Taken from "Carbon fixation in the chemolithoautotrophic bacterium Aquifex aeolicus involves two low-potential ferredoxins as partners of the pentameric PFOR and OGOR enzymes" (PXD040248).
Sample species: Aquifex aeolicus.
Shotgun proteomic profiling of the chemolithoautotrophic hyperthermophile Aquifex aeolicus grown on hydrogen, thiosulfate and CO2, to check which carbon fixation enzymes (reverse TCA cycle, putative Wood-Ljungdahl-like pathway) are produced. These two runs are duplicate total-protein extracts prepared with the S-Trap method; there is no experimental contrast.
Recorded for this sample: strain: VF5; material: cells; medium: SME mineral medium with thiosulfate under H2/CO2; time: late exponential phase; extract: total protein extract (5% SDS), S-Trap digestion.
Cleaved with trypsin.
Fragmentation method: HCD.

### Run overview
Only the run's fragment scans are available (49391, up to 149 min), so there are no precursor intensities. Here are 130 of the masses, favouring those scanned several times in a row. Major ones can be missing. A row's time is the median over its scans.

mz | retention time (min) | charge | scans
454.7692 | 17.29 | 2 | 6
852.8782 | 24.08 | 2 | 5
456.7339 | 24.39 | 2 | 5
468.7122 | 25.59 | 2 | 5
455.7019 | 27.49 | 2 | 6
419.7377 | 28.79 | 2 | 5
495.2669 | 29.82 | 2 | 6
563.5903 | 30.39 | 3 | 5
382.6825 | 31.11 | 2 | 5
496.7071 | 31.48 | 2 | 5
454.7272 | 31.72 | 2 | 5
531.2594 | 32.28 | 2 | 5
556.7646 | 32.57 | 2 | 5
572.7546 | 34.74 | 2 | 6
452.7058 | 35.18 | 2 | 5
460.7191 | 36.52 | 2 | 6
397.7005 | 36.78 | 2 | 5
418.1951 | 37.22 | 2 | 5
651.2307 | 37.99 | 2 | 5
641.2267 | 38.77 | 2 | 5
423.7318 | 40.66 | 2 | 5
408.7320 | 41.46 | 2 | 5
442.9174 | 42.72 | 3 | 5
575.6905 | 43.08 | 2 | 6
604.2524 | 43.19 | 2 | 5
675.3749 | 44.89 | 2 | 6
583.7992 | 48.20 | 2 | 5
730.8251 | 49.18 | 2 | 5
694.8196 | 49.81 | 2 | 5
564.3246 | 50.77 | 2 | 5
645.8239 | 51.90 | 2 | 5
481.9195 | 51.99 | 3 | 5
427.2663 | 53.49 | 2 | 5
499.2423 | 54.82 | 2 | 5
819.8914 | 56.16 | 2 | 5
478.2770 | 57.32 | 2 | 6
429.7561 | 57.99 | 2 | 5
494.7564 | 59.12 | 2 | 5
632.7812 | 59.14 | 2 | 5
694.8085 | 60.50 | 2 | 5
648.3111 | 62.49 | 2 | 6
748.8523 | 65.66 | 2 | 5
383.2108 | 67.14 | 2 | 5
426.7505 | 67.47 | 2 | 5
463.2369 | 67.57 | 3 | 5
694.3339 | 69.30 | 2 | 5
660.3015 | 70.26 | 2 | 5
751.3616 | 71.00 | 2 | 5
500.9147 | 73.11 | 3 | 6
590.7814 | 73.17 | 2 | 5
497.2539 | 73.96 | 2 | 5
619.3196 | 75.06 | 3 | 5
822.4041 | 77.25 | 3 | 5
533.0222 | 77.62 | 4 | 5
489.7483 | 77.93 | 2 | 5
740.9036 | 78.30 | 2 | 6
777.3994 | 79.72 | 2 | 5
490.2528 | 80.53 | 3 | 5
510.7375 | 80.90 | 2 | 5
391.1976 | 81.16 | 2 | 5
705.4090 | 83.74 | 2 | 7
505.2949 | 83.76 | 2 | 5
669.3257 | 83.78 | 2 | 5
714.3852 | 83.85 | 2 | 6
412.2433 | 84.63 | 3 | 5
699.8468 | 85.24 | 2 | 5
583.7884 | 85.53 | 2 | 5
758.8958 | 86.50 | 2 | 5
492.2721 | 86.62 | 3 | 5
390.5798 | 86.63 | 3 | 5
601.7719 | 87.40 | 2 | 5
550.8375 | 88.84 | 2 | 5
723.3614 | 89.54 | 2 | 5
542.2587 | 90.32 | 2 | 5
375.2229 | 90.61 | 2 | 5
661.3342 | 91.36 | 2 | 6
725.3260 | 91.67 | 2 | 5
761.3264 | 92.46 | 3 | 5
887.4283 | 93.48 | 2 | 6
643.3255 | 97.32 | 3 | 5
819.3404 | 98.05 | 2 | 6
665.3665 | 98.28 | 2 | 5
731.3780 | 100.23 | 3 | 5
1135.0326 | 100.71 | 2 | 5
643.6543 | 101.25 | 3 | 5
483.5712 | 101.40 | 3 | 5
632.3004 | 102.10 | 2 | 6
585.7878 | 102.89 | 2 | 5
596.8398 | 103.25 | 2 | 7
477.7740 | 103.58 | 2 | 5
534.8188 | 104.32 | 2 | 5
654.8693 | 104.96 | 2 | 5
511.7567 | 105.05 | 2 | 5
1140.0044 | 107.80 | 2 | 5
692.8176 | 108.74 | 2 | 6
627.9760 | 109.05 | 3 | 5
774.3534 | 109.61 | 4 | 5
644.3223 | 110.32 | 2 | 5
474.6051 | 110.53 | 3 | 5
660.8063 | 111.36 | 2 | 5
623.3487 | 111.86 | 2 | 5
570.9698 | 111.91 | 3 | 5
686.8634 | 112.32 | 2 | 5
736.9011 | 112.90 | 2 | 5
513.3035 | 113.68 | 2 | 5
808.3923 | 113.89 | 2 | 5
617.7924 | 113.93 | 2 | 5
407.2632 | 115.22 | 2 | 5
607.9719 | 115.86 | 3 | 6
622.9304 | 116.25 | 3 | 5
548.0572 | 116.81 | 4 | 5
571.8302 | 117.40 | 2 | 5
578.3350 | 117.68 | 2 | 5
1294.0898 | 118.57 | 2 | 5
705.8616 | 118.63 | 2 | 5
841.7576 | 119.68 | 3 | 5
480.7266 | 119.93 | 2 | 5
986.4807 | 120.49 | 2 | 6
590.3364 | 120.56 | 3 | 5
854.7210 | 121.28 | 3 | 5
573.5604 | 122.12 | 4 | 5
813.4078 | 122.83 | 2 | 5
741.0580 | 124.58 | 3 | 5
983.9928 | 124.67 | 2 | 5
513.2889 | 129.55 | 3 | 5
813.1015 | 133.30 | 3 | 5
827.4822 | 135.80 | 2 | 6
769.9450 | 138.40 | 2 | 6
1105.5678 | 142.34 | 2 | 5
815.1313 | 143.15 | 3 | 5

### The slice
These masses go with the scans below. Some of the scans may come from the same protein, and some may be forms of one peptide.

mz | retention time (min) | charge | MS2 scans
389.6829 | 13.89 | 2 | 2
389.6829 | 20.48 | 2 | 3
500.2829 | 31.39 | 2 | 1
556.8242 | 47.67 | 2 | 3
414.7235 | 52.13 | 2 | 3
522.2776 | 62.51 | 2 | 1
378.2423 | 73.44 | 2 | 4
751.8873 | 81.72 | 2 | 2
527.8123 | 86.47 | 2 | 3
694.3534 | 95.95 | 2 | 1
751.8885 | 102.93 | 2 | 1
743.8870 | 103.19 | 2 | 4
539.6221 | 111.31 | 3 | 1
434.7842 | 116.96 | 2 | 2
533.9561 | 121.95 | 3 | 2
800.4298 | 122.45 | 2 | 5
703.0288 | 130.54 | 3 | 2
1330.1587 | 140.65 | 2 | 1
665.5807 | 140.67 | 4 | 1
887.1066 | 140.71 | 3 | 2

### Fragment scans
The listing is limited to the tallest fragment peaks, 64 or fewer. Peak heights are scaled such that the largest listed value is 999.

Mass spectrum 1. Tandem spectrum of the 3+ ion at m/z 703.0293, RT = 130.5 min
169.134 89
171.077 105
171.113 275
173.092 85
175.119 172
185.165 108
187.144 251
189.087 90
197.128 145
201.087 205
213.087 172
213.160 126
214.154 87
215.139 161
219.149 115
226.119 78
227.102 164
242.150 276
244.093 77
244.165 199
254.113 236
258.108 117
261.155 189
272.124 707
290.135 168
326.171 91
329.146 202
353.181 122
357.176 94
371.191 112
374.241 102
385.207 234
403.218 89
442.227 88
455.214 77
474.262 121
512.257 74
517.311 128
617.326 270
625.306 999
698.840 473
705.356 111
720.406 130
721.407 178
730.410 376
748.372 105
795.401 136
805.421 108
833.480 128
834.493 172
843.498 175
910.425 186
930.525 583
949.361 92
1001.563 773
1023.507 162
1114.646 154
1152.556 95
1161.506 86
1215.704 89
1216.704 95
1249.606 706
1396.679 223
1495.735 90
Peak labels: 175.12: y1, 517.31: y4, 795.40: y6, 910.43: y7, 1023.51: y8, 512.26: y8 2+, 1152.56: y9, 1249.61: y10, 625.31: y10 2+, 1396.68: y11, 698.84: y11 2+, 1495.74: y12, 748.37: y12 2+, 171.11: b2, 242.15: b3, 371.19: b4, 353.18: b4-H2O, 214.15: a3, 329.15: int(AEQ), 442.23: int(IAEQ), 455.21: int(PEID)
Top candidate: GIAEQIVFPEIDYDKVDR (confidence 99%)
From: Large ribosomal subunit protein uL5 (rplE, O67568)

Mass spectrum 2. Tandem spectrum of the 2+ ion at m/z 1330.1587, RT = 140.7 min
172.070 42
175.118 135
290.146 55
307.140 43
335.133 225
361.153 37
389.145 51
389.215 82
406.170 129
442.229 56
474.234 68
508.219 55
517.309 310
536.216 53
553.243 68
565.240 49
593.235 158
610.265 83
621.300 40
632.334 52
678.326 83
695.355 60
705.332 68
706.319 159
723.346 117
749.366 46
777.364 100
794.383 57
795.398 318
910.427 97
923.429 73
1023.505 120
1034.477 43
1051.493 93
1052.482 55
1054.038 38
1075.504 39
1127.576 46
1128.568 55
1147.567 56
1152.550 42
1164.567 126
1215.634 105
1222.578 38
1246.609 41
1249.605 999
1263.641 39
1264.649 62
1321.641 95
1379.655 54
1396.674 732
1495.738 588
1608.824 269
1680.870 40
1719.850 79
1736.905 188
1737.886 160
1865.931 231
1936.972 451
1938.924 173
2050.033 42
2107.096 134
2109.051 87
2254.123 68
Relative to scan 1, this peptide measures about 552.24 Da heavier. The peaks in common include scan 1's y4, y6, y7, y8, y9, y10, y11 and y12. Shifted by that mass: scan 1's b2 to 723.35 (b7 here), b3 to 794.38 (b8 here), b4 to 923.43 (b9 here).
Peak labels: 175.12: y1, 290.15: y2, 389.22: y3, 517.31: y4, 632.33: y5, 795.40: y6, 910.43: y7, 1023.51: y8, 1152.55: y9, 1249.61: y10, 1396.67: y11, 1495.74: y12, 1608.82: y13, 1736.91: y14, 1865.93: y15, 1936.97: y16, 2050.03: y17, 2107.10: y18, 1054.04: y18 2+, 2254.12: y19, 1127.58: y19 2+, 172.07: b2, 335.13: b3, 406.17: b4, 553.24: b5, 610.27: b6, 723.35: b7, 794.38: b8, 923.43: b9, 1051.49: b10, 1164.57: b11, 1263.64: b12, 1379.66: y11-NH3, 1719.85: y14-NH3, 389.15: b4-NH3, 536.22: b5-NH3, 593.24: b6-NH3, 705.33: b7-H2O, 706.32: b7-NH3, 777.36: b8-NH3, 1034.48: b10-NH3, 1246.61: b12-NH3, 307.14: a3, 695.36: a7, 1321.64: prec-NH3 2+, 442.23: int(IAEQ)
Top candidate: GNYAFGIAEQIVFPEIDYDKVDR (confidence 99%)
From: Large ribosomal subunit protein uL5 (rplE, O67568)

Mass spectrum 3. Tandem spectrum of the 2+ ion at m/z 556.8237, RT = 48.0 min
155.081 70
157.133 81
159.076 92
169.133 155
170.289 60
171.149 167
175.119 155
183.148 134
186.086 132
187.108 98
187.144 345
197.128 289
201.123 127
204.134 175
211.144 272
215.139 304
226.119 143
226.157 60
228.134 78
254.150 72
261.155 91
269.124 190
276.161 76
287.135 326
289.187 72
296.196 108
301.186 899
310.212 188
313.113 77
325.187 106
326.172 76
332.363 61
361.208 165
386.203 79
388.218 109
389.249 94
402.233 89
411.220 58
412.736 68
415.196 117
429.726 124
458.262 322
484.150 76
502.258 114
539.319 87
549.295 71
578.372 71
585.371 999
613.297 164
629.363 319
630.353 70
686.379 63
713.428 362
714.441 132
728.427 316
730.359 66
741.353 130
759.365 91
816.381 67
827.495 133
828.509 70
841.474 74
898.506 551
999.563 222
Peak labels: 175.12: y1, 276.16: y2, 389.25: y3, 585.37: y5, 713.43: y6, 841.47: y7, 898.51: y8, 999.56: y9, 215.14: b2, 412.74: y7-NH3 2+, 197.13: b2-H2O, 254.15: b3-H2O, 187.14: a2, 269.12: int(TGQ-H2O), 287.14: int(TGQ), 310.21: int(PVI), 325.19: int(QPV)
Top candidate: ITGQQPVITR (confidence 99%)
From: Large ribosomal subunit protein uL5 (rplE, O67568)

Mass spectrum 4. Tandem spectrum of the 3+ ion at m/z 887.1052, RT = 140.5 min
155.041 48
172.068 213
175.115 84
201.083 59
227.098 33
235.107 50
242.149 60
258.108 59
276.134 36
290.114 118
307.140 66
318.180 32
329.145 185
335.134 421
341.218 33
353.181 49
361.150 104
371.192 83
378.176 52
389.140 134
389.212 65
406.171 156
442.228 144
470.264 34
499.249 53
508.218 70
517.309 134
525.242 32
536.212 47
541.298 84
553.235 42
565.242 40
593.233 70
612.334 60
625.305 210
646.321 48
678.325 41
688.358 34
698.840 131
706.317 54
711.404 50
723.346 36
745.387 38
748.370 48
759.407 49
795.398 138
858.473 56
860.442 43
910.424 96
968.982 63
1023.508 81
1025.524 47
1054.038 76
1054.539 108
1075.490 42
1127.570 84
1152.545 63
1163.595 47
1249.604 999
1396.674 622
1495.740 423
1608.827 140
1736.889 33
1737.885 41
The same neutral mass as scan 2, in a different charge state and at about the same time. Recurring here: scan 2's y9, y10, y11, y12, y13, y14, y18 2+ and y19 2+.
Peak labels: 389.21: y3, 517.31: y4, 795.40: y6, 910.42: y7, 1023.51: y8, 1152.55: y9, 1249.60: y10, 625.31: y10 2+, 1396.67: y11, 698.84: y11 2+, 1495.74: y12, 748.37: y12 2+, 1608.83: y13, 1736.89: y14, 968.98: y16 2+, 1025.52: y17 2+, 1054.04: y18 2+, 1127.57: y19 2+, 335.13: b3, 406.17: b4, 553.24: b5, 723.35: b7, 389.14: b4-NH3, 536.21: b5-NH3, 593.23: b6-NH3, 706.32: b7-NH3, 307.14: a3, 378.18: a4, 525.24: a5, 235.11: int(YA), 242.15: int(QI), 258.11: int(EQ), 276.13: int(AFG), 318.18: int(FGI), 329.15: int(AEQ), 341.22: int(QIV), 353.18: int(EQI-H2O), 371.19: int(EQI), 442.23: int(IAEQ), 470.26: int(EQIV), 1054.54: y18 2+ M+1, 1737.89: y14 M+1
Top candidate: GNYAFGIAEQIVFPEIDYDKVDR (confidence 99%)
From: Large ribosomal subunit protein uL5 (rplE, O67568)

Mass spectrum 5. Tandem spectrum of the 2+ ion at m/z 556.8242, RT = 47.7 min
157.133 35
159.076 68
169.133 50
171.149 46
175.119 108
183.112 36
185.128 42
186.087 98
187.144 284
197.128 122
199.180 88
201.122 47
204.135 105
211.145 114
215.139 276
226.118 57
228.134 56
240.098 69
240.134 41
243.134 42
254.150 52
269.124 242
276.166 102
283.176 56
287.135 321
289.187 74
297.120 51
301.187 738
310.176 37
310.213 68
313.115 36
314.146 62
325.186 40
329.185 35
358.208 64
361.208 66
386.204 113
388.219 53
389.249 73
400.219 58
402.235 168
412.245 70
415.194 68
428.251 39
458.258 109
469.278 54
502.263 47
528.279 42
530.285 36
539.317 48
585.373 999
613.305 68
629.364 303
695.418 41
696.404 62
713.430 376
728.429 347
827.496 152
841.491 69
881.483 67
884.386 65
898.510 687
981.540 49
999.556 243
The same precursor as scan 3 and at about the same time. Recurring here: scan 3's y1, y2, y3, y5, y6, y7, y8 and y9.
Peak labels: 175.12: y1, 276.17: y2, 389.25: y3, 585.37: y5, 713.43: y6, 841.49: y7, 898.51: y8, 999.56: y9, 215.14: b2, 400.22: b4, 528.28: b5, 695.42: y6-H2O, 696.40: y6-NH3, 412.25: y7-H2O 2+, 881.48: y8-NH3, 981.54: y9-H2O, 197.13: b2-H2O, 254.15: b3-H2O, 187.14: a2, 159.08: int(TG), 186.09: int(GQ), 226.12: int(QP), 269.12: int(TGQ-H2O), 287.14: int(TGQ), 310.21: int(PVI), 314.15: int(GQQ), 325.19: int(QPV), 415.19: int(TGQQ)
Top candidate: ITGQQPVITR (confidence 99%)
From: Large ribosomal subunit protein uL5 (rplE, O67568)

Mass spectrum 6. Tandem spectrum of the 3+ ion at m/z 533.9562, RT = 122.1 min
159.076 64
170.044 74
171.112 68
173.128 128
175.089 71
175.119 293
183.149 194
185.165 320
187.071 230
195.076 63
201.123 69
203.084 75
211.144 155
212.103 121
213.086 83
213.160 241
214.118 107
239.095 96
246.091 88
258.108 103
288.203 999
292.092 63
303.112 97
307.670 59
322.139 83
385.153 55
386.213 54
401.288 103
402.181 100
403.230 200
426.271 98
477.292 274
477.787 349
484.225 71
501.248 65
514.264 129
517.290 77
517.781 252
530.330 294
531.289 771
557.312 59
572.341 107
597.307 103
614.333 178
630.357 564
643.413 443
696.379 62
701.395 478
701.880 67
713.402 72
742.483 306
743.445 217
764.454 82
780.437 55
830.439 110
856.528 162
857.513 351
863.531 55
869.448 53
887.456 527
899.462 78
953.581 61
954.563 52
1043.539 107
Peak labels: 175.12: y1, 288.20: y2, 403.23: y3, 531.29: y4, 630.36: y5, 701.40: y6, 830.44: y7, 887.46: y8, 1043.54: y10, 213.16: b2, 426.27: b4, 557.31: b5, 614.33: b6, 713.40: b7, 899.46: b9, 514.26: y4-NH3, 869.45: y8-H2O, 597.31: b6-NH3, 696.38: b7-NH3, 185.17: a2, 159.08: int(GE-CO), 171.11: int(AV), 187.07: int(GE), 214.12: int(VN), 246.09: int(NM), 258.11: int(GEA), 303.11: int(NMG), 402.18: int(VNMG)
Top candidate: IVVNMGVGEAVQDIR (confidence 99%)
From: Large ribosomal subunit protein uL5 (rplE, O67568)
Looks chimeric with: NPDVLELIR [z=2] - 212.10: b2, 401.29: y3, 530.33: y4, 643.41: y5, 742.48: y6, 857.51: y7, 954.56: y8

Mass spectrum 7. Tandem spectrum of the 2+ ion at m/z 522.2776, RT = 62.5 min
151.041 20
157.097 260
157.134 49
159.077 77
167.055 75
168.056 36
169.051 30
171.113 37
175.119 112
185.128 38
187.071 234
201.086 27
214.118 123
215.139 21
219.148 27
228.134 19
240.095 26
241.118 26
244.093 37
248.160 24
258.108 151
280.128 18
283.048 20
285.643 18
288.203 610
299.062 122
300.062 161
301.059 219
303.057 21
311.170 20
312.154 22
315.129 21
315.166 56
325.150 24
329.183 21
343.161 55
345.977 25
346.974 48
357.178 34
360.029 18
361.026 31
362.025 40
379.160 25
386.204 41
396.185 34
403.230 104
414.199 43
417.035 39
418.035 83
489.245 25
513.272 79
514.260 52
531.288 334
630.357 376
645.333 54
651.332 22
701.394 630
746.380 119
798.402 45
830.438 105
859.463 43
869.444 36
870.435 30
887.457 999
Relative to scan 6, this peptide measures about 556.31 Da lighter. Shared peaks include scan 6's y1, y2, y3, y4, y5, y6, y7 and y8. Moved by the same mass: that scan's b7 to 157.10 (b2 here), b9 to 343.16 (b4 here).
Peak labels: 175.12: y1, 288.20: y2, 403.23: y3, 531.29: y4, 630.36: y5, 701.39: y6, 830.44: y7, 887.46: y8, 157.10: b2, 214.12: b3, 343.16: b4, 414.20: b5, 513.27: b6, 869.44: b9, 386.20: y3-NH3, 514.26: y4-NH3, 870.44: y8-NH3, 325.15: b4-H2O, 396.19: b5-H2O, 315.17: a4, 159.08: int(GE-CO), 171.11: int(AV), 187.07: int(GE), 201.09: int(EA), 228.13: int(VQ), 240.10: int(GEA-H2O), 244.09: int(QD), 258.11: int(GEA), 357.18: int(QDI)
Top candidate: GVGEAVQDIR (confidence 99%)
From: Large ribosomal subunit protein uL5 (rplE, O67568)

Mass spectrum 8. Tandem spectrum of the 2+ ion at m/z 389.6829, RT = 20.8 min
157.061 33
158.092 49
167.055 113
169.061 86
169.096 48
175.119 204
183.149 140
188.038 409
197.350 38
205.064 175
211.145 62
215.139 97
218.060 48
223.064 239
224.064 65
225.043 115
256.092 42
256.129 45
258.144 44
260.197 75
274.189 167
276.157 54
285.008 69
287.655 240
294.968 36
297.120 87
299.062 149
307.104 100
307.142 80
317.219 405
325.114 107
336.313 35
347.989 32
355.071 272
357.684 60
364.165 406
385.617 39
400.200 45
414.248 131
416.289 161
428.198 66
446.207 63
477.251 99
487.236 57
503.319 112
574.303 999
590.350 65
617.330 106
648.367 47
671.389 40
Peak labels: 307.14: y2, 364.17: y3, 477.25: y4, 574.30: y5, 287.66: y5 2+, 205.06: b2, 357.68: prec-CH4SO 2+, 428.20: int(PIGC[+57.0215])
Top candidate: GM[+15.9949]PIGC[+57.0215]K (confidence 98%)
From: Large ribosomal subunit protein uL5 (rplE, O67568)

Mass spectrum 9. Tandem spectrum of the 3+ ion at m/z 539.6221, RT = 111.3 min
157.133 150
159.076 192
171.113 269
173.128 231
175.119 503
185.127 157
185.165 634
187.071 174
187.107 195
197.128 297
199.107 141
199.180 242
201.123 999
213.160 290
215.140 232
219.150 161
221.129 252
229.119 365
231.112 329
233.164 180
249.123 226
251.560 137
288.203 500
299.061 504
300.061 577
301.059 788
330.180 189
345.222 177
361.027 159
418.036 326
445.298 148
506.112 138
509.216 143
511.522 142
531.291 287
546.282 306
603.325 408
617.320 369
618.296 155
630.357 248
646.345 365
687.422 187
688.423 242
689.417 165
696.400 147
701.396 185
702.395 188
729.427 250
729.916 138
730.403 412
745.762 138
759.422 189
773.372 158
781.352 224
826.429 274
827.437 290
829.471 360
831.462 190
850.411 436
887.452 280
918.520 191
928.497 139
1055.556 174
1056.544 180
Peak labels: 175.12: y1, 288.20: y2, 531.29: y4, 630.36: y5, 701.40: y6, 887.45: y8, 213.16: b2, 185.17: a2, 702.40: y6 M+1
Top candidate: IVVNM[+15.9949]GVGEAVQDIR as its M+1 isotope (confidence 99%)
From: Large ribosomal subunit protein uL5 (rplE, O67568)

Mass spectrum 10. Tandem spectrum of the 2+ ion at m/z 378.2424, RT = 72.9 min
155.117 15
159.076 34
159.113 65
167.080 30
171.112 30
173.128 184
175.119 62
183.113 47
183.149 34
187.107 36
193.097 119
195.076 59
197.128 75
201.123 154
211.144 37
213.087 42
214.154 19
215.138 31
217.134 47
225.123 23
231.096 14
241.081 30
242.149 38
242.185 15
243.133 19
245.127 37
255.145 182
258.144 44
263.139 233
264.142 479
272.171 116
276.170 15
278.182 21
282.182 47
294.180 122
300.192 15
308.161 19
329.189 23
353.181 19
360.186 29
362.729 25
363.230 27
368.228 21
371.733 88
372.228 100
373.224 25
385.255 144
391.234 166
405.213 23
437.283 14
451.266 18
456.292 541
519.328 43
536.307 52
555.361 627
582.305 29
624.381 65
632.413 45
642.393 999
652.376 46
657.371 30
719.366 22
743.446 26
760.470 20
Peak labels: 175.12: y1, 272.17: y2, 385.26: y3, 456.29: y4, 555.36: y5, 278.18: y5 2+, 642.39: y6, 201.12: b2, 300.19: b3, 255.15: y2-NH3, 368.23: y3-NH3, 624.38: y6-H2O, 183.11: b2-H2O, 282.18: b3-H2O, 173.13: a2, 159.11: int(SV-CO), 171.11: int(VA), 183.15: int(LP-CO), 187.11: int(SV), 211.14: int(LP), 258.14: int(SVA)
Top candidate: ISVALPR (confidence 99%)
From: Large ribosomal subunit protein uL5 (rplE, O67568)

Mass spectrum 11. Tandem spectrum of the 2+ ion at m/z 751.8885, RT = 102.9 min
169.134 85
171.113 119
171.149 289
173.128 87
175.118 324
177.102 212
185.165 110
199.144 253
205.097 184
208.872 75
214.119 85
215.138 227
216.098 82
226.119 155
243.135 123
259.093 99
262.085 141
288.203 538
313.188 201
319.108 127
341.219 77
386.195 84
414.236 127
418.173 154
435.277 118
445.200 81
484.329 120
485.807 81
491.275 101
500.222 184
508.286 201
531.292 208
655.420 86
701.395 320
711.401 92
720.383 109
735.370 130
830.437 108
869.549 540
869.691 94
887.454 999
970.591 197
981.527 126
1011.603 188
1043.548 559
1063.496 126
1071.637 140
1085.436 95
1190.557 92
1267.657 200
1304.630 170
Against scan 6, the neutral mass is about 97.08 Da lighter. Shared peaks include scan 6's y1, y2, y4, y6, y7, y8 and y10.
Peak labels: 175.12: y1, 288.20: y2, 531.29: y4, 701.40: y6, 830.44: y7, 887.45: y8, 1043.55: y10, 1304.63: y12, 199.14: b2, 313.19: b3, 500.22: b5-NH3, 171.15: a2, 171.11: int(AV), 214.12: int(VN), 262.09: int(NM[+15.9949]), 319.11: int(NM[+15.9949]G), 418.17: int(VNM[+15.9949]G)
Top candidate: VVNM[+15.9949]GVGEAVQDIR (confidence 99%)
From: Large ribosomal subunit protein uL5 (rplE, O67568)

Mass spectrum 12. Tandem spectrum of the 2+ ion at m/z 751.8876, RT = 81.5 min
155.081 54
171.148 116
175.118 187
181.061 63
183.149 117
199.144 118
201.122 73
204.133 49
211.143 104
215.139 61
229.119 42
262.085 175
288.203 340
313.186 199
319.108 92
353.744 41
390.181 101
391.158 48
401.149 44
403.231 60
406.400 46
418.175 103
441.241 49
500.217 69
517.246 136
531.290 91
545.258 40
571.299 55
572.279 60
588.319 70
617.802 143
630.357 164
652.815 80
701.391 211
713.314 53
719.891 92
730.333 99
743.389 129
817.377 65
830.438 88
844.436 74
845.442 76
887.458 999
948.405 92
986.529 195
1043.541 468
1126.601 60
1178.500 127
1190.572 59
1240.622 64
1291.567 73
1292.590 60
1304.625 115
The same precursor as scan 11, but 21 min earlier. Shared peaks include scan 11's y1, y2, y4, y6, y7, y8, y10 and y12.
Peak labels: 175.12: y1, 288.20: y2, 403.23: y3, 531.29: y4, 630.36: y5, 701.39: y6, 830.44: y7, 887.46: y8, 986.53: y9, 1043.54: y10, 1190.57: y11, 1304.63: y12, 652.82: y12 2+, 199.14: b2, 313.19: b3, 517.25: b5, 1240.62: y12-CH4SO, 500.22: b5-NH3, 171.15: a2, 719.89: prec-CH4SO 2+, 201.12: int(DI-CO), 229.12: int(DI), 262.09: int(NM[+15.9949]), 319.11: int(NM[+15.9949]G), 418.18: int(VNM[+15.9949]G)
Top candidate: VVNM[+15.9949]GVGEAVQDIR (confidence 99%)
From: Large ribosomal subunit protein uL5 (rplE, O67568)

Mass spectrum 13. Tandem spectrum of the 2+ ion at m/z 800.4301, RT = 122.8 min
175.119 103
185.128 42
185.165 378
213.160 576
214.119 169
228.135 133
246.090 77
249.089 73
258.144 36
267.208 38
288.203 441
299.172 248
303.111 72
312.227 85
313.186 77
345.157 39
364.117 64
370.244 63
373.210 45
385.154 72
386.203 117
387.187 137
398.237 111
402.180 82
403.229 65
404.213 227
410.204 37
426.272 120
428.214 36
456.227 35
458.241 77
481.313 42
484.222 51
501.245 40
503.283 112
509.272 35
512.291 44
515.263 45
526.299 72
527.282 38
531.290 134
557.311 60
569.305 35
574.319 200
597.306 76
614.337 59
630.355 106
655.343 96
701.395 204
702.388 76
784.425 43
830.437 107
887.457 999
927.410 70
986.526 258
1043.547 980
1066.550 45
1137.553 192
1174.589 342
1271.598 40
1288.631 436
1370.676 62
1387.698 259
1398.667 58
Same neutral mass as scan 6, in a different charge state. The peaks in common include that scan's y2, y3, y4, y5, y6, y7, y8 and y10.
Peak labels: 175.12: y1, 288.20: y2, 403.23: y3, 531.29: y4, 630.36: y5, 701.40: y6, 830.44: y7, 887.46: y8, 986.53: y9, 1043.55: y10, 1174.59: y11, 1288.63: y12, 1387.70: y13, 213.16: b2, 312.23: b3, 426.27: b4, 557.31: b5, 614.34: b6, 386.20: y3-NH3, 1271.60: y12-NH3, 1370.68: y13-NH3, 597.31: b6-NH3, 185.17: a2, 214.12: int(VN), 228.14: int(VQ), 246.09: int(NM), 299.17: int(AVQ), 303.11: int(NMG), 313.19: int(VVN), 345.16: int(VNM), 402.18: int(VNMG), 428.21: int(EAVQ)
Top candidate: IVVNMGVGEAVQDIR (confidence 99%)
From: Large ribosomal subunit protein uL5 (rplE, O67568)

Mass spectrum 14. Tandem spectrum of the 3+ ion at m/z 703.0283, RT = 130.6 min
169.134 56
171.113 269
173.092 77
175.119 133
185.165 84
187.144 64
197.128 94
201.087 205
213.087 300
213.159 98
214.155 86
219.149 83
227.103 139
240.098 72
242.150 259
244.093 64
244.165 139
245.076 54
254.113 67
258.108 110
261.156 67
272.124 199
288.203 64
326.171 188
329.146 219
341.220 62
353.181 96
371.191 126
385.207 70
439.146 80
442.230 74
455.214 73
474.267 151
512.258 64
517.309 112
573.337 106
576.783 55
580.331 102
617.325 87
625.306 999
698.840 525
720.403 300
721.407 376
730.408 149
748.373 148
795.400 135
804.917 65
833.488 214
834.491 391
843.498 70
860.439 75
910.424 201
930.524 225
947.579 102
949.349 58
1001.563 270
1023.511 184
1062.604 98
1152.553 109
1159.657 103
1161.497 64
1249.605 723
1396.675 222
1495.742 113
Same precursor as scan 1 and at about the same time. Recurring here: that scan's y8 2+, y9, y10, y10 2+, y11, y11 2+, y12 and y12 2+.
Peak labels: 175.12: y1, 517.31: y4, 795.40: y6, 910.42: y7, 1023.51: y8, 512.26: y8 2+, 1152.55: y9, 576.78: y9 2+, 1249.61: y10, 625.31: y10 2+, 1396.68: y11, 698.84: y11 2+, 1495.74: y12, 748.37: y12 2+, 804.92: y13 2+, 171.11: b2, 242.15: b3, 371.19: b4, 860.44: y14-NH3 2+, 353.18: b4-H2O, 214.16: a3, 173.09: int(AE-CO), 185.17: int(IV-CO), 201.09: int(AE), 213.16: int(IV), 227.10: int(PE), 240.10: int(EQ-H2O), 258.11: int(EQ), 329.15: int(AEQ), 341.22: int(QIV), 442.23: int(IAEQ), 455.21: int(PEID)
Top candidate: GIAEQIVFPEIDYDKVDR (confidence 99%)
From: Large ribosomal subunit protein uL5 (rplE, O67568)

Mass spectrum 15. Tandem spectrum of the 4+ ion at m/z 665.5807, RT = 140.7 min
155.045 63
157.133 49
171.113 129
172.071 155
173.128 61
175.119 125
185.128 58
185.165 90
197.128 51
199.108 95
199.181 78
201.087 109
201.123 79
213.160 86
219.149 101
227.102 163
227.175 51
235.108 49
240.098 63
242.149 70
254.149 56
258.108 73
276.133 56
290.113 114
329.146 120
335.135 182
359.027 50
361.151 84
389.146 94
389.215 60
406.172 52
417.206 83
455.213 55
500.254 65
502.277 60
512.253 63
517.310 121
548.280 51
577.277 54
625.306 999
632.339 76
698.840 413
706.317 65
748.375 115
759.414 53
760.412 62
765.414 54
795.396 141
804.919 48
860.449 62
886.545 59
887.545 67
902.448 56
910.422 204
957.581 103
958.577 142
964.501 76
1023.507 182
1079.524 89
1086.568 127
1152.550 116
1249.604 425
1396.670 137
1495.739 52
Same neutral mass as scan 4, in a different charge state and at about the same time. Recurring here: scan 4's y8, y9, y10, y10 2+, y11, y11 2+, y12 and y12 2+.
Peak labels: 175.12: y1, 389.22: y3, 517.31: y4, 632.34: y5, 795.40: y6, 910.42: y7, 1023.51: y8, 512.25: y8 2+, 1152.55: y9, 1249.60: y10, 625.31: y10 2+, 417.21: y10 3+, 1396.67: y11, 698.84: y11 2+, 1495.74: y12, 748.38: y12 2+, 804.92: y13 2+, 172.07: b2, 335.14: b3, 406.17: b4, 155.05: b2-NH3, 389.15: b4-NH3, 706.32: b7-NH3, 157.13: int(IA-CO), 171.11: int(GI), 185.13: int(IA), 185.17: int(IV-CO), 199.11: int(PE-CO), 201.09: int(AE), 213.16: int(IV), 227.10: int(PE), 235.11: int(YA), 240.10: int(EQ-H2O), 242.15: int(QI), 258.11: int(EQ), 276.13: int(AFG), 329.15: int(AEQ), 455.21: int(PEID)
Top candidate: GNYAFGIAEQIVFPEIDYDKVDR (confidence 99%)
From: Large ribosomal subunit protein uL5 (rplE, O67568)

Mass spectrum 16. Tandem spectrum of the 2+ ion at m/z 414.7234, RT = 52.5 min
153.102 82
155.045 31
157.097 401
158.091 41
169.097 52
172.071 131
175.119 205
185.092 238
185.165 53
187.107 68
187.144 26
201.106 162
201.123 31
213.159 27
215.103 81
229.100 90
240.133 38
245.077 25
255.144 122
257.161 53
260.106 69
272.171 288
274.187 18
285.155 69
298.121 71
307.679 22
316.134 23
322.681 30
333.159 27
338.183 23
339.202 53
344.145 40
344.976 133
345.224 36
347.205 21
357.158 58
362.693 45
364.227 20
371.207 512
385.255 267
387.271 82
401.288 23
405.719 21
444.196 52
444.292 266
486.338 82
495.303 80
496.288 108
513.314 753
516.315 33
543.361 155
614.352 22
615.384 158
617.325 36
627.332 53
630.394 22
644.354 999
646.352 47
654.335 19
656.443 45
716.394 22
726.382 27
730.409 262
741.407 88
Peak labels: 175.12: y1, 272.17: y2, 385.26: y3, 513.31: y4, 257.16: y4 2+, 644.35: y5, 322.68: y5 2+, 741.41: y6, 371.21: y6 2+, 185.09: b2, 316.13: b3, 158.09: y1-NH3, 255.14: y2-NH3, 495.30: y4-H2O, 496.29: y4-NH3, 627.33: y5-NH3, 362.69: y6-NH3 2+, 298.12: b3-H2O, 157.10: a2, 405.72: prec-H2O 2+, 201.11: int(PM-CO), 229.10: int(PM), 260.11: int(MQ), 339.20: int(QIP), 357.16: int(PMQ)
Top candidate: SPMQIPR (confidence 99%)
From: Large ribosomal subunit protein uL5 (rplE, O67568)

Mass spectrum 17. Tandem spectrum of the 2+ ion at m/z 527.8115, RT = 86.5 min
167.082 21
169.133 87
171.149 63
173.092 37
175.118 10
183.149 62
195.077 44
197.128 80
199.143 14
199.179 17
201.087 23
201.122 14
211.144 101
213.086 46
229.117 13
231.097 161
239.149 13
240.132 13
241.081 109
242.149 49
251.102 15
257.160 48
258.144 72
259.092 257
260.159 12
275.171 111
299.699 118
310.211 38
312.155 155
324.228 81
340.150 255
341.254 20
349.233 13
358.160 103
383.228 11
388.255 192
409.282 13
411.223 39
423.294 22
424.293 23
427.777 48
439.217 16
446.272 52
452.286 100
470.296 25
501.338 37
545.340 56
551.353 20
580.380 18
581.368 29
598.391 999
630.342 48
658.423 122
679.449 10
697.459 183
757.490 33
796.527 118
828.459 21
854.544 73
Peak labels: 275.17: y2, 388.26: y3, 501.34: y4, 598.39: y5, 299.70: y5 2+, 697.46: y6, 349.23: y6 2+, 796.53: y7, 259.09: b2, 358.16: b3, 257.16: y2-H2O, 258.14: y2-NH3, 581.37: y5-NH3, 241.08: b2-H2O, 340.15: b3-H2O, 439.22: b4-H2O, 231.10: a2, 169.13: int(VP-CO), 171.15: int(VV-CO), 183.15: int(PI-CO), 197.13: int(VP), 199.14: int(VV), 201.12: int(EV-CO), 211.14: int(PI), 229.12: int(EV), 242.15: int(LQ), 310.21: int(VPI), 324.23: int(PIL), 409.28: int(VVPI), 423.29: int(VPIL), 452.29: int(PILQ)
Top candidate: EEVVPILQK (confidence 99%)
From: Large ribosomal subunit protein uL5 (rplE, O67568)

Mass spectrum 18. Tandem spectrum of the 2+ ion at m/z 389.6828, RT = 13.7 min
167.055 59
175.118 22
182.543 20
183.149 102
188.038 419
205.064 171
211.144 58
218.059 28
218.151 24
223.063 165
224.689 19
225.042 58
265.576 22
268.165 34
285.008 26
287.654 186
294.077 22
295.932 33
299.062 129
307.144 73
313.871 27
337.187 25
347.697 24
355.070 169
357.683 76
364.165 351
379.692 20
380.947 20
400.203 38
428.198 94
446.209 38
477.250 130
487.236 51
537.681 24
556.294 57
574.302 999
The same precursor as scan 8, but 7 min earlier. Shared peaks include that scan's b2, y2, y3, y4, y5 and y5 2+.
Peak labels: 307.14: y2, 364.17: y3, 477.25: y4, 574.30: y5, 287.65: y5 2+, 205.06: b2, 357.68: prec-CH4SO 2+, 183.15: int(PI-CO), 211.14: int(PI), 218.06: int(GC[+57.0215]), 268.17: int(PIG), 428.20: int(PIGC[+57.0215])
Top candidate: GM[+15.9949]PIGC[+57.0215]K (confidence 99%)
From: Large ribosomal subunit protein uL5 (rplE, O67568)

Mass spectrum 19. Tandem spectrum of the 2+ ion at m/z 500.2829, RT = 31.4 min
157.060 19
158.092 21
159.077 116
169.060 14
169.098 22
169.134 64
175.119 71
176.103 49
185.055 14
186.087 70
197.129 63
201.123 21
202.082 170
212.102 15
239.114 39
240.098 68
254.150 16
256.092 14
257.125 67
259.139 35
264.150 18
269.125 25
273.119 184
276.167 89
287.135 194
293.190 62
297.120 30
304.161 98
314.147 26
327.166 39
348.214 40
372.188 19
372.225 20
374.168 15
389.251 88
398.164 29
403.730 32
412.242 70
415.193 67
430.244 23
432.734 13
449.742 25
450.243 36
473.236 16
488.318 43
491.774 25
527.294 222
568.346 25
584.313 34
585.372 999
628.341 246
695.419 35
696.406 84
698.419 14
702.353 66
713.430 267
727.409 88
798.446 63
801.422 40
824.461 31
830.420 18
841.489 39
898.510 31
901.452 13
Compared with scan 3, this peptide measures about 113.08 Da lighter. The peaks in common include that scan's y1, y2, y3, y5, y6, y7 and y8.
Peak labels: 175.12: y1, 276.17: y2, 389.25: y3, 488.32: y4, 585.37: y5, 293.19: y5 2+, 713.43: y6, 841.49: y7, 898.51: y8, 159.08: b2, 287.14: b3, 415.19: b4, 158.09: y1-NH3, 372.23: y3-NH3, 568.35: y5-NH3, 695.42: y6-H2O, 696.41: y6-NH3, 348.21: y6-H2O 2+, 824.46: y7-NH3, 412.24: y7-H2O 2+, 269.13: b3-H2O, 398.16: b4-NH3, 259.14: a3, 491.77: prec-NH3 2+, 169.13: int(PV-CO), 186.09: int(GQ), 197.13: int(PV), 257.13: int(QQ), 314.15: int(GQQ)
Top candidate: TGQQPVITR (confidence 99%)
From: Large ribosomal subunit protein uL5 (rplE, O67568)

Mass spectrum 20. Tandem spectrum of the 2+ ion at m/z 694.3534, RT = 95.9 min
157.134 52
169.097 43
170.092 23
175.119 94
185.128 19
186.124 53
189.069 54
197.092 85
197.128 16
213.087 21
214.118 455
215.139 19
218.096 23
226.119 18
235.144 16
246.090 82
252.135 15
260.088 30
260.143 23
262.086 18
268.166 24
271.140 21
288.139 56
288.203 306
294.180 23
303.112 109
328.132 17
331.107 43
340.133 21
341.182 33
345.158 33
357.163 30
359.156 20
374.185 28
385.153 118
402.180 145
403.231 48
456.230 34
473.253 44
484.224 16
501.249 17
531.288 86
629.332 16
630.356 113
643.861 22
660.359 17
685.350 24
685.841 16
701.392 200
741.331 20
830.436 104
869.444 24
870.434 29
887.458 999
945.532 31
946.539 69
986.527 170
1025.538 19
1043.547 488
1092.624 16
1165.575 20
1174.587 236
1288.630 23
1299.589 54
Compared with scan 13, the neutral mass is about 212.15 Da lighter. Shared peaks include scan 13's y5, y6, y7, y8, y9, y10, y11 and y12. Moved by the same mass: scan 13's b4 to 214.12 (b2 here), b5 to 345.16 (b3 here), b6 to 402.18 (b4 here).
Peak labels: 175.12: y1, 288.20: y2, 403.23: y3, 531.29: y4, 630.36: y5, 701.39: y6, 830.44: y7, 887.46: y8, 986.53: y9, 1043.55: y10, 1174.59: y11, 1288.63: y12, 214.12: b2, 345.16: b3, 402.18: b4, 501.25: b5, 869.44: y8-H2O, 870.43: y8-NH3, 1025.54: y10-H2O, 197.09: b2-NH3, 328.13: b3-NH3, 385.15: b4-NH3, 484.22: b5-NH3, 186.12: a2, 374.19: a4, 473.25: a5, 685.35: prec-H2O 2+, 685.84: prec-NH3 2+, 189.07: int(MG), 218.10: int(NM-CO), 246.09: int(NM), 288.14: int(MGV), 303.11: int(NMG)
Top candidate: VNMGVGEAVQDIR (confidence 99%)
From: Large ribosomal subunit protein uL5 (rplE, O67568)

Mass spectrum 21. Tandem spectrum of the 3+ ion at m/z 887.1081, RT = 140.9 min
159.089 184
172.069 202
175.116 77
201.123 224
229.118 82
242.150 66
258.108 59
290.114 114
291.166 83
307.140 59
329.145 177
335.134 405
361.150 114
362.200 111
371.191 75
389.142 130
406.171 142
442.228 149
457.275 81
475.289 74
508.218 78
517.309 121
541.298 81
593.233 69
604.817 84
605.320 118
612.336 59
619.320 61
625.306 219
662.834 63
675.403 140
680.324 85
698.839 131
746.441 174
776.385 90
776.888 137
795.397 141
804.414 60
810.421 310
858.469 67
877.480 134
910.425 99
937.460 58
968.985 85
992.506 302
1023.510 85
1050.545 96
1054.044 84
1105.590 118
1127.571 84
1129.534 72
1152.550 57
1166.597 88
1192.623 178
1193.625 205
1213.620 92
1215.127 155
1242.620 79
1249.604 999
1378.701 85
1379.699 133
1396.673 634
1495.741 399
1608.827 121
The same neutral mass as scan 2, in a different charge state and at about the same time. The peaks in common include that scan's y8, y9, y10, y11, y12, y13, y18 2+ and y19 2+.
Peak labels: 175.12: y1, 517.31: y4, 795.40: y6, 910.43: y7, 1023.51: y8, 1152.55: y9, 1249.60: y10, 625.31: y10 2+, 1396.67: y11, 698.84: y11 2+, 1495.74: y12, 1608.83: y13, 968.99: y16 2+, 1054.04: y18 2+, 1127.57: y19 2+, 172.07: b2, 335.13: b3, 406.17: b4, 389.14: b4-NH3, 593.23: b6-NH3, 307.14: a3, 242.15: int(QI), 258.11: int(EQ), 329.15: int(AEQ), 371.19: int(EQI), 442.23: int(IAEQ)
Top candidate: GNYAFGIAEQIVFPEIDYDKVDR (confidence 99%)
From: Large ribosomal subunit protein uL5 (rplE, O67568)
Looks chimeric with: EVPPELQDKEIWSIDMASLLAGSK [z=3] - 229.12: b2, 291.17: y3, 362.20: y4, 475.29: y5, 675.40: y7, 746.44: y8, 877.48: y9, 992.51: y10, 1105.59: y11, 1192.62: y12, 1378.70: y13

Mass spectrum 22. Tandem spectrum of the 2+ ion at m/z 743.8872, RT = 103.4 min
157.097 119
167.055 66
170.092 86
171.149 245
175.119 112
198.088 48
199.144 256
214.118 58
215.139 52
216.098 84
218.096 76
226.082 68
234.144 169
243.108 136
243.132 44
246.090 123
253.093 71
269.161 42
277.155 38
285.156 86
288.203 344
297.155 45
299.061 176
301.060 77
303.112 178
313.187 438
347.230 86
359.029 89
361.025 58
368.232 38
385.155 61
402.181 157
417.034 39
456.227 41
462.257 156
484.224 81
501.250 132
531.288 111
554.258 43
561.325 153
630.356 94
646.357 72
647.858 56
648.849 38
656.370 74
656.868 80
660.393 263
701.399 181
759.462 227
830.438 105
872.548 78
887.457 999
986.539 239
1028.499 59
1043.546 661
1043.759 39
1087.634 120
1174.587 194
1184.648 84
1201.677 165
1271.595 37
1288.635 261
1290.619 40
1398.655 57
Relative to scan 12, this peptide measures about 16.00 Da lighter. Recurring here: that scan's y1, y2, y4, y5, y6, y7, y8 and y10. Shifted by that mass: that scan's b5 to 501.25, y11 to 1174.59, y12 to 1288.64.
Peak labels: 175.12: y1, 288.20: y2, 531.29: y4, 630.36: y5, 701.40: y6, 830.44: y7, 887.46: y8, 1043.55: y10, 1174.59: y11, 1288.64: y12, 199.14: b2, 313.19: b3, 501.25: b5, 1271.60: y12-NH3, 484.22: b5-NH3, 171.15: a2, 157.10: int(GV), 214.12: int(VN), 218.10: int(NM-CO), 246.09: int(NM), 303.11: int(NMG), 402.18: int(VNMG)
Top candidate: VVNMGVGEAVQDIR (confidence 99%)
From: Large ribosomal subunit protein uL5 (rplE, O67568)

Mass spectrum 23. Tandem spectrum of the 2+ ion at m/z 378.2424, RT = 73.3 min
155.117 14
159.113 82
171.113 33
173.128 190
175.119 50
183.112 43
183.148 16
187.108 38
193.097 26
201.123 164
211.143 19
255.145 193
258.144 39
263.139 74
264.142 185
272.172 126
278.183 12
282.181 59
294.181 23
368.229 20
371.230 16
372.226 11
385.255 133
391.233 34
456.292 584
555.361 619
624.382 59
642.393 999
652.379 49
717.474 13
Same precursor as scan 10 and at about the same time. Recurring here: scan 10's b2, y1, y2, y3, y4, y5, y5 2+ and y6.
Peak labels: 175.12: y1, 272.17: y2, 385.26: y3, 456.29: y4, 555.36: y5, 278.18: y5 2+, 642.39: y6, 201.12: b2, 371.23: b4, 255.15: y2-NH3, 368.23: y3-NH3, 624.38: y6-H2O, 183.11: b2-H2O, 282.18: b3-H2O, 173.13: a2, 159.11: int(SV-CO), 171.11: int(VA), 183.15: int(LP-CO), 187.11: int(SV), 211.14: int(LP), 258.14: int(SVA)
Top candidate: ISVALPR (confidence 99%)
From: Large ribosomal subunit protein uL5 (rplE, O67568)

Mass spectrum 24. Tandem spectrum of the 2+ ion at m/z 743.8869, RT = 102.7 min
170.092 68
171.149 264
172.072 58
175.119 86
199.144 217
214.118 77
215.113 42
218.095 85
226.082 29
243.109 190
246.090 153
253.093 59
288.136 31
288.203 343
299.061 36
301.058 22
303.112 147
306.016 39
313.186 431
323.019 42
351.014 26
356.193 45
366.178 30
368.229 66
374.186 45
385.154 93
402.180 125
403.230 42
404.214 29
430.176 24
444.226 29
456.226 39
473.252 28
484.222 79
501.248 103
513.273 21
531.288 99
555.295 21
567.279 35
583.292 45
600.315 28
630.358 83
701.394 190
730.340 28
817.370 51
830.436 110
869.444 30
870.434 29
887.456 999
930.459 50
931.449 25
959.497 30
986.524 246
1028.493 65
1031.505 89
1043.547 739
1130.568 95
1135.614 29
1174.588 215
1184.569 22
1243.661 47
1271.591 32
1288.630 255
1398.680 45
Same precursor as scan 22. Recurring here: scan 22's y4, y5, y6, y7, y8, y10, y11 and y12.
Peak labels: 175.12: y1, 288.20: y2, 403.23: y3, 531.29: y4, 630.36: y5, 701.39: y6, 830.44: y7, 887.46: y8, 986.52: y9, 1043.55: y10, 1174.59: y11, 1288.63: y12, 199.14: b2, 313.19: b3, 444.23: b4, 501.25: b5, 600.32: b6, 513.27: y4-H2O, 869.44: y8-H2O, 870.43: y8-NH3, 484.22: b5-NH3, 583.29: b6-NH3, 171.15: a2, 473.25: a5, 214.12: int(VN), 218.10: int(NM-CO), 246.09: int(NM), 288.14: int(MGV), 303.11: int(NMG), 402.18: int(VNMG)
Top candidate: VVNMGVGEAVQDIR (confidence 99%)
From: Large ribosomal subunit protein uL5 (rplE, O67568)

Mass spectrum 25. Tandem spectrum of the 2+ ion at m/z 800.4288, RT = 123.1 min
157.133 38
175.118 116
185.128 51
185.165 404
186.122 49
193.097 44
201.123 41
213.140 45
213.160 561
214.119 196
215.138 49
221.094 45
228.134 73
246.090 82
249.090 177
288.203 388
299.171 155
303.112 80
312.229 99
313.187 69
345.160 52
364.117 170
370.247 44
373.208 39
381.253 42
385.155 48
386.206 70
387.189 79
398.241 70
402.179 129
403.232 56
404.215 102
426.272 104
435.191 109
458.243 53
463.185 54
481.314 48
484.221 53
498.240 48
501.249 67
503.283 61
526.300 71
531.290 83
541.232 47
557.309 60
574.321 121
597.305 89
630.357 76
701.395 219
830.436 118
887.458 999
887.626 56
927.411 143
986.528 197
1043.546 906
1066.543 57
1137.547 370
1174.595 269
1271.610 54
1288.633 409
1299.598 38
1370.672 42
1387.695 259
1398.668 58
Same precursor as scan 13 and at about the same time. Shared peaks include that scan's y6, y7, y8, y9, y10, y11, y12 and y13.
Peak labels: 175.12: y1, 288.20: y2, 403.23: y3, 531.29: y4, 630.36: y5, 701.40: y6, 830.44: y7, 887.46: y8, 986.53: y9, 1043.55: y10, 1174.60: y11, 1288.63: y12, 1387.70: y13, 213.16: b2, 312.23: b3, 426.27: b4, 557.31: b5, 386.21: y3-NH3, 1271.61: y12-NH3, 1370.67: y13-NH3, 597.31: b6-NH3, 185.17: a2, 186.12: int(VN-CO), 214.12: int(VN), 228.13: int(VQ), 246.09: int(NM), 299.17: int(AVQ), 303.11: int(NMG), 313.19: int(VVN), 345.16: int(VNM), 402.18: int(VNMG)
Top candidate: IVVNMGVGEAVQDIR (confidence 99%)
From: Large ribosomal subunit protein uL5 (rplE, O67568)

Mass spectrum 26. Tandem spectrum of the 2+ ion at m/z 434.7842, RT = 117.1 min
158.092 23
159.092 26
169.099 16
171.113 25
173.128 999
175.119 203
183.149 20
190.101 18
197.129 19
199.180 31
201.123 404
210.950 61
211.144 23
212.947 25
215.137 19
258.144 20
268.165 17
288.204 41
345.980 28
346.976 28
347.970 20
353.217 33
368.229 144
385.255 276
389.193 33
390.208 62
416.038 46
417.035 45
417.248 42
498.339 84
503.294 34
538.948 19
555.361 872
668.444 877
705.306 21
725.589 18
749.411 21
Peak labels: 175.12: y1, 288.20: y2, 385.26: y3, 498.34: y4, 555.36: y5, 668.44: y6, 201.12: b2, 158.09: y1-NH3, 368.23: y3-NH3, 353.22: b4-H2O, 173.13: a2, 171.11: int(LG), 183.15: int(LP-CO), 211.14: int(LP), 268.17: int(GLP)
Top candidate: SLLGLPIR (confidence 99%)
From: Large ribosomal subunit protein uL5 (rplE, O67568)

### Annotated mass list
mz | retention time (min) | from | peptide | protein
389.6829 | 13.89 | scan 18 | GM[+15.9949]PIGC[+57.0215]K | rplE
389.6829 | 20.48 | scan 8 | GM[+15.9949]PIGC[+57.0215]K | rplE
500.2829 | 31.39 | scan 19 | TGQQPVITR | rplE
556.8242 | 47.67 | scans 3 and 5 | ITGQQPVITR | rplE
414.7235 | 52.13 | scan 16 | SPMQIPR | rplE
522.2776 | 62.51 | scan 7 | GVGEAVQDIR | rplE
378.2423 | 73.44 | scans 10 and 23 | ISVALPR | rplE
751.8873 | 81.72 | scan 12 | VVNM[+15.9949]GVGEAVQDIR | rplE
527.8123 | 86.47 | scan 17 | EEVVPILQK | rplE
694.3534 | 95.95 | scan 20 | VNMGVGEAVQDIR | rplE
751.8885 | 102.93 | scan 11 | VVNM[+15.9949]GVGEAVQDIR | rplE
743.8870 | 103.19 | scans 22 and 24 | VVNMGVGEAVQDIR | rplE
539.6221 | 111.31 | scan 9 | IVVNM[+15.9949]GVGEAVQDIR as its M+1 isotope | rplE
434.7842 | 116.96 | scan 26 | SLLGLPIR | rplE
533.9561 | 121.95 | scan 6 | IVVNMGVGEAVQDIR | rplE
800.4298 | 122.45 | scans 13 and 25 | IVVNMGVGEAVQDIR | rplE
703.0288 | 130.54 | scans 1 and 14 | GIAEQIVFPEIDYDKVDR | rplE
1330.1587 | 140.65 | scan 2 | GNYAFGIAEQIVFPEIDYDKVDR | rplE
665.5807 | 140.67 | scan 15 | GNYAFGIAEQIVFPEIDYDKVDR | rplE
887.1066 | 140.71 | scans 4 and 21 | GNYAFGIAEQIVFPEIDYDKVDR | rplE

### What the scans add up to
- Scans 1, 2, 3, 4, 5, 6, 7, 8, 9, 10, 11, 12, 13, 14, 15, 16, 17, 18, 19, 20, 21, 22, 23, 24, 25 and 26: 13 peptides of Large ribosomal subunit protein uL5 (rplE, O67568). These scans cover residues 18-26, 32-38, 42-56, 68-77, 90-96, 112-118, 134-156 and 179-186 of its 188 residues.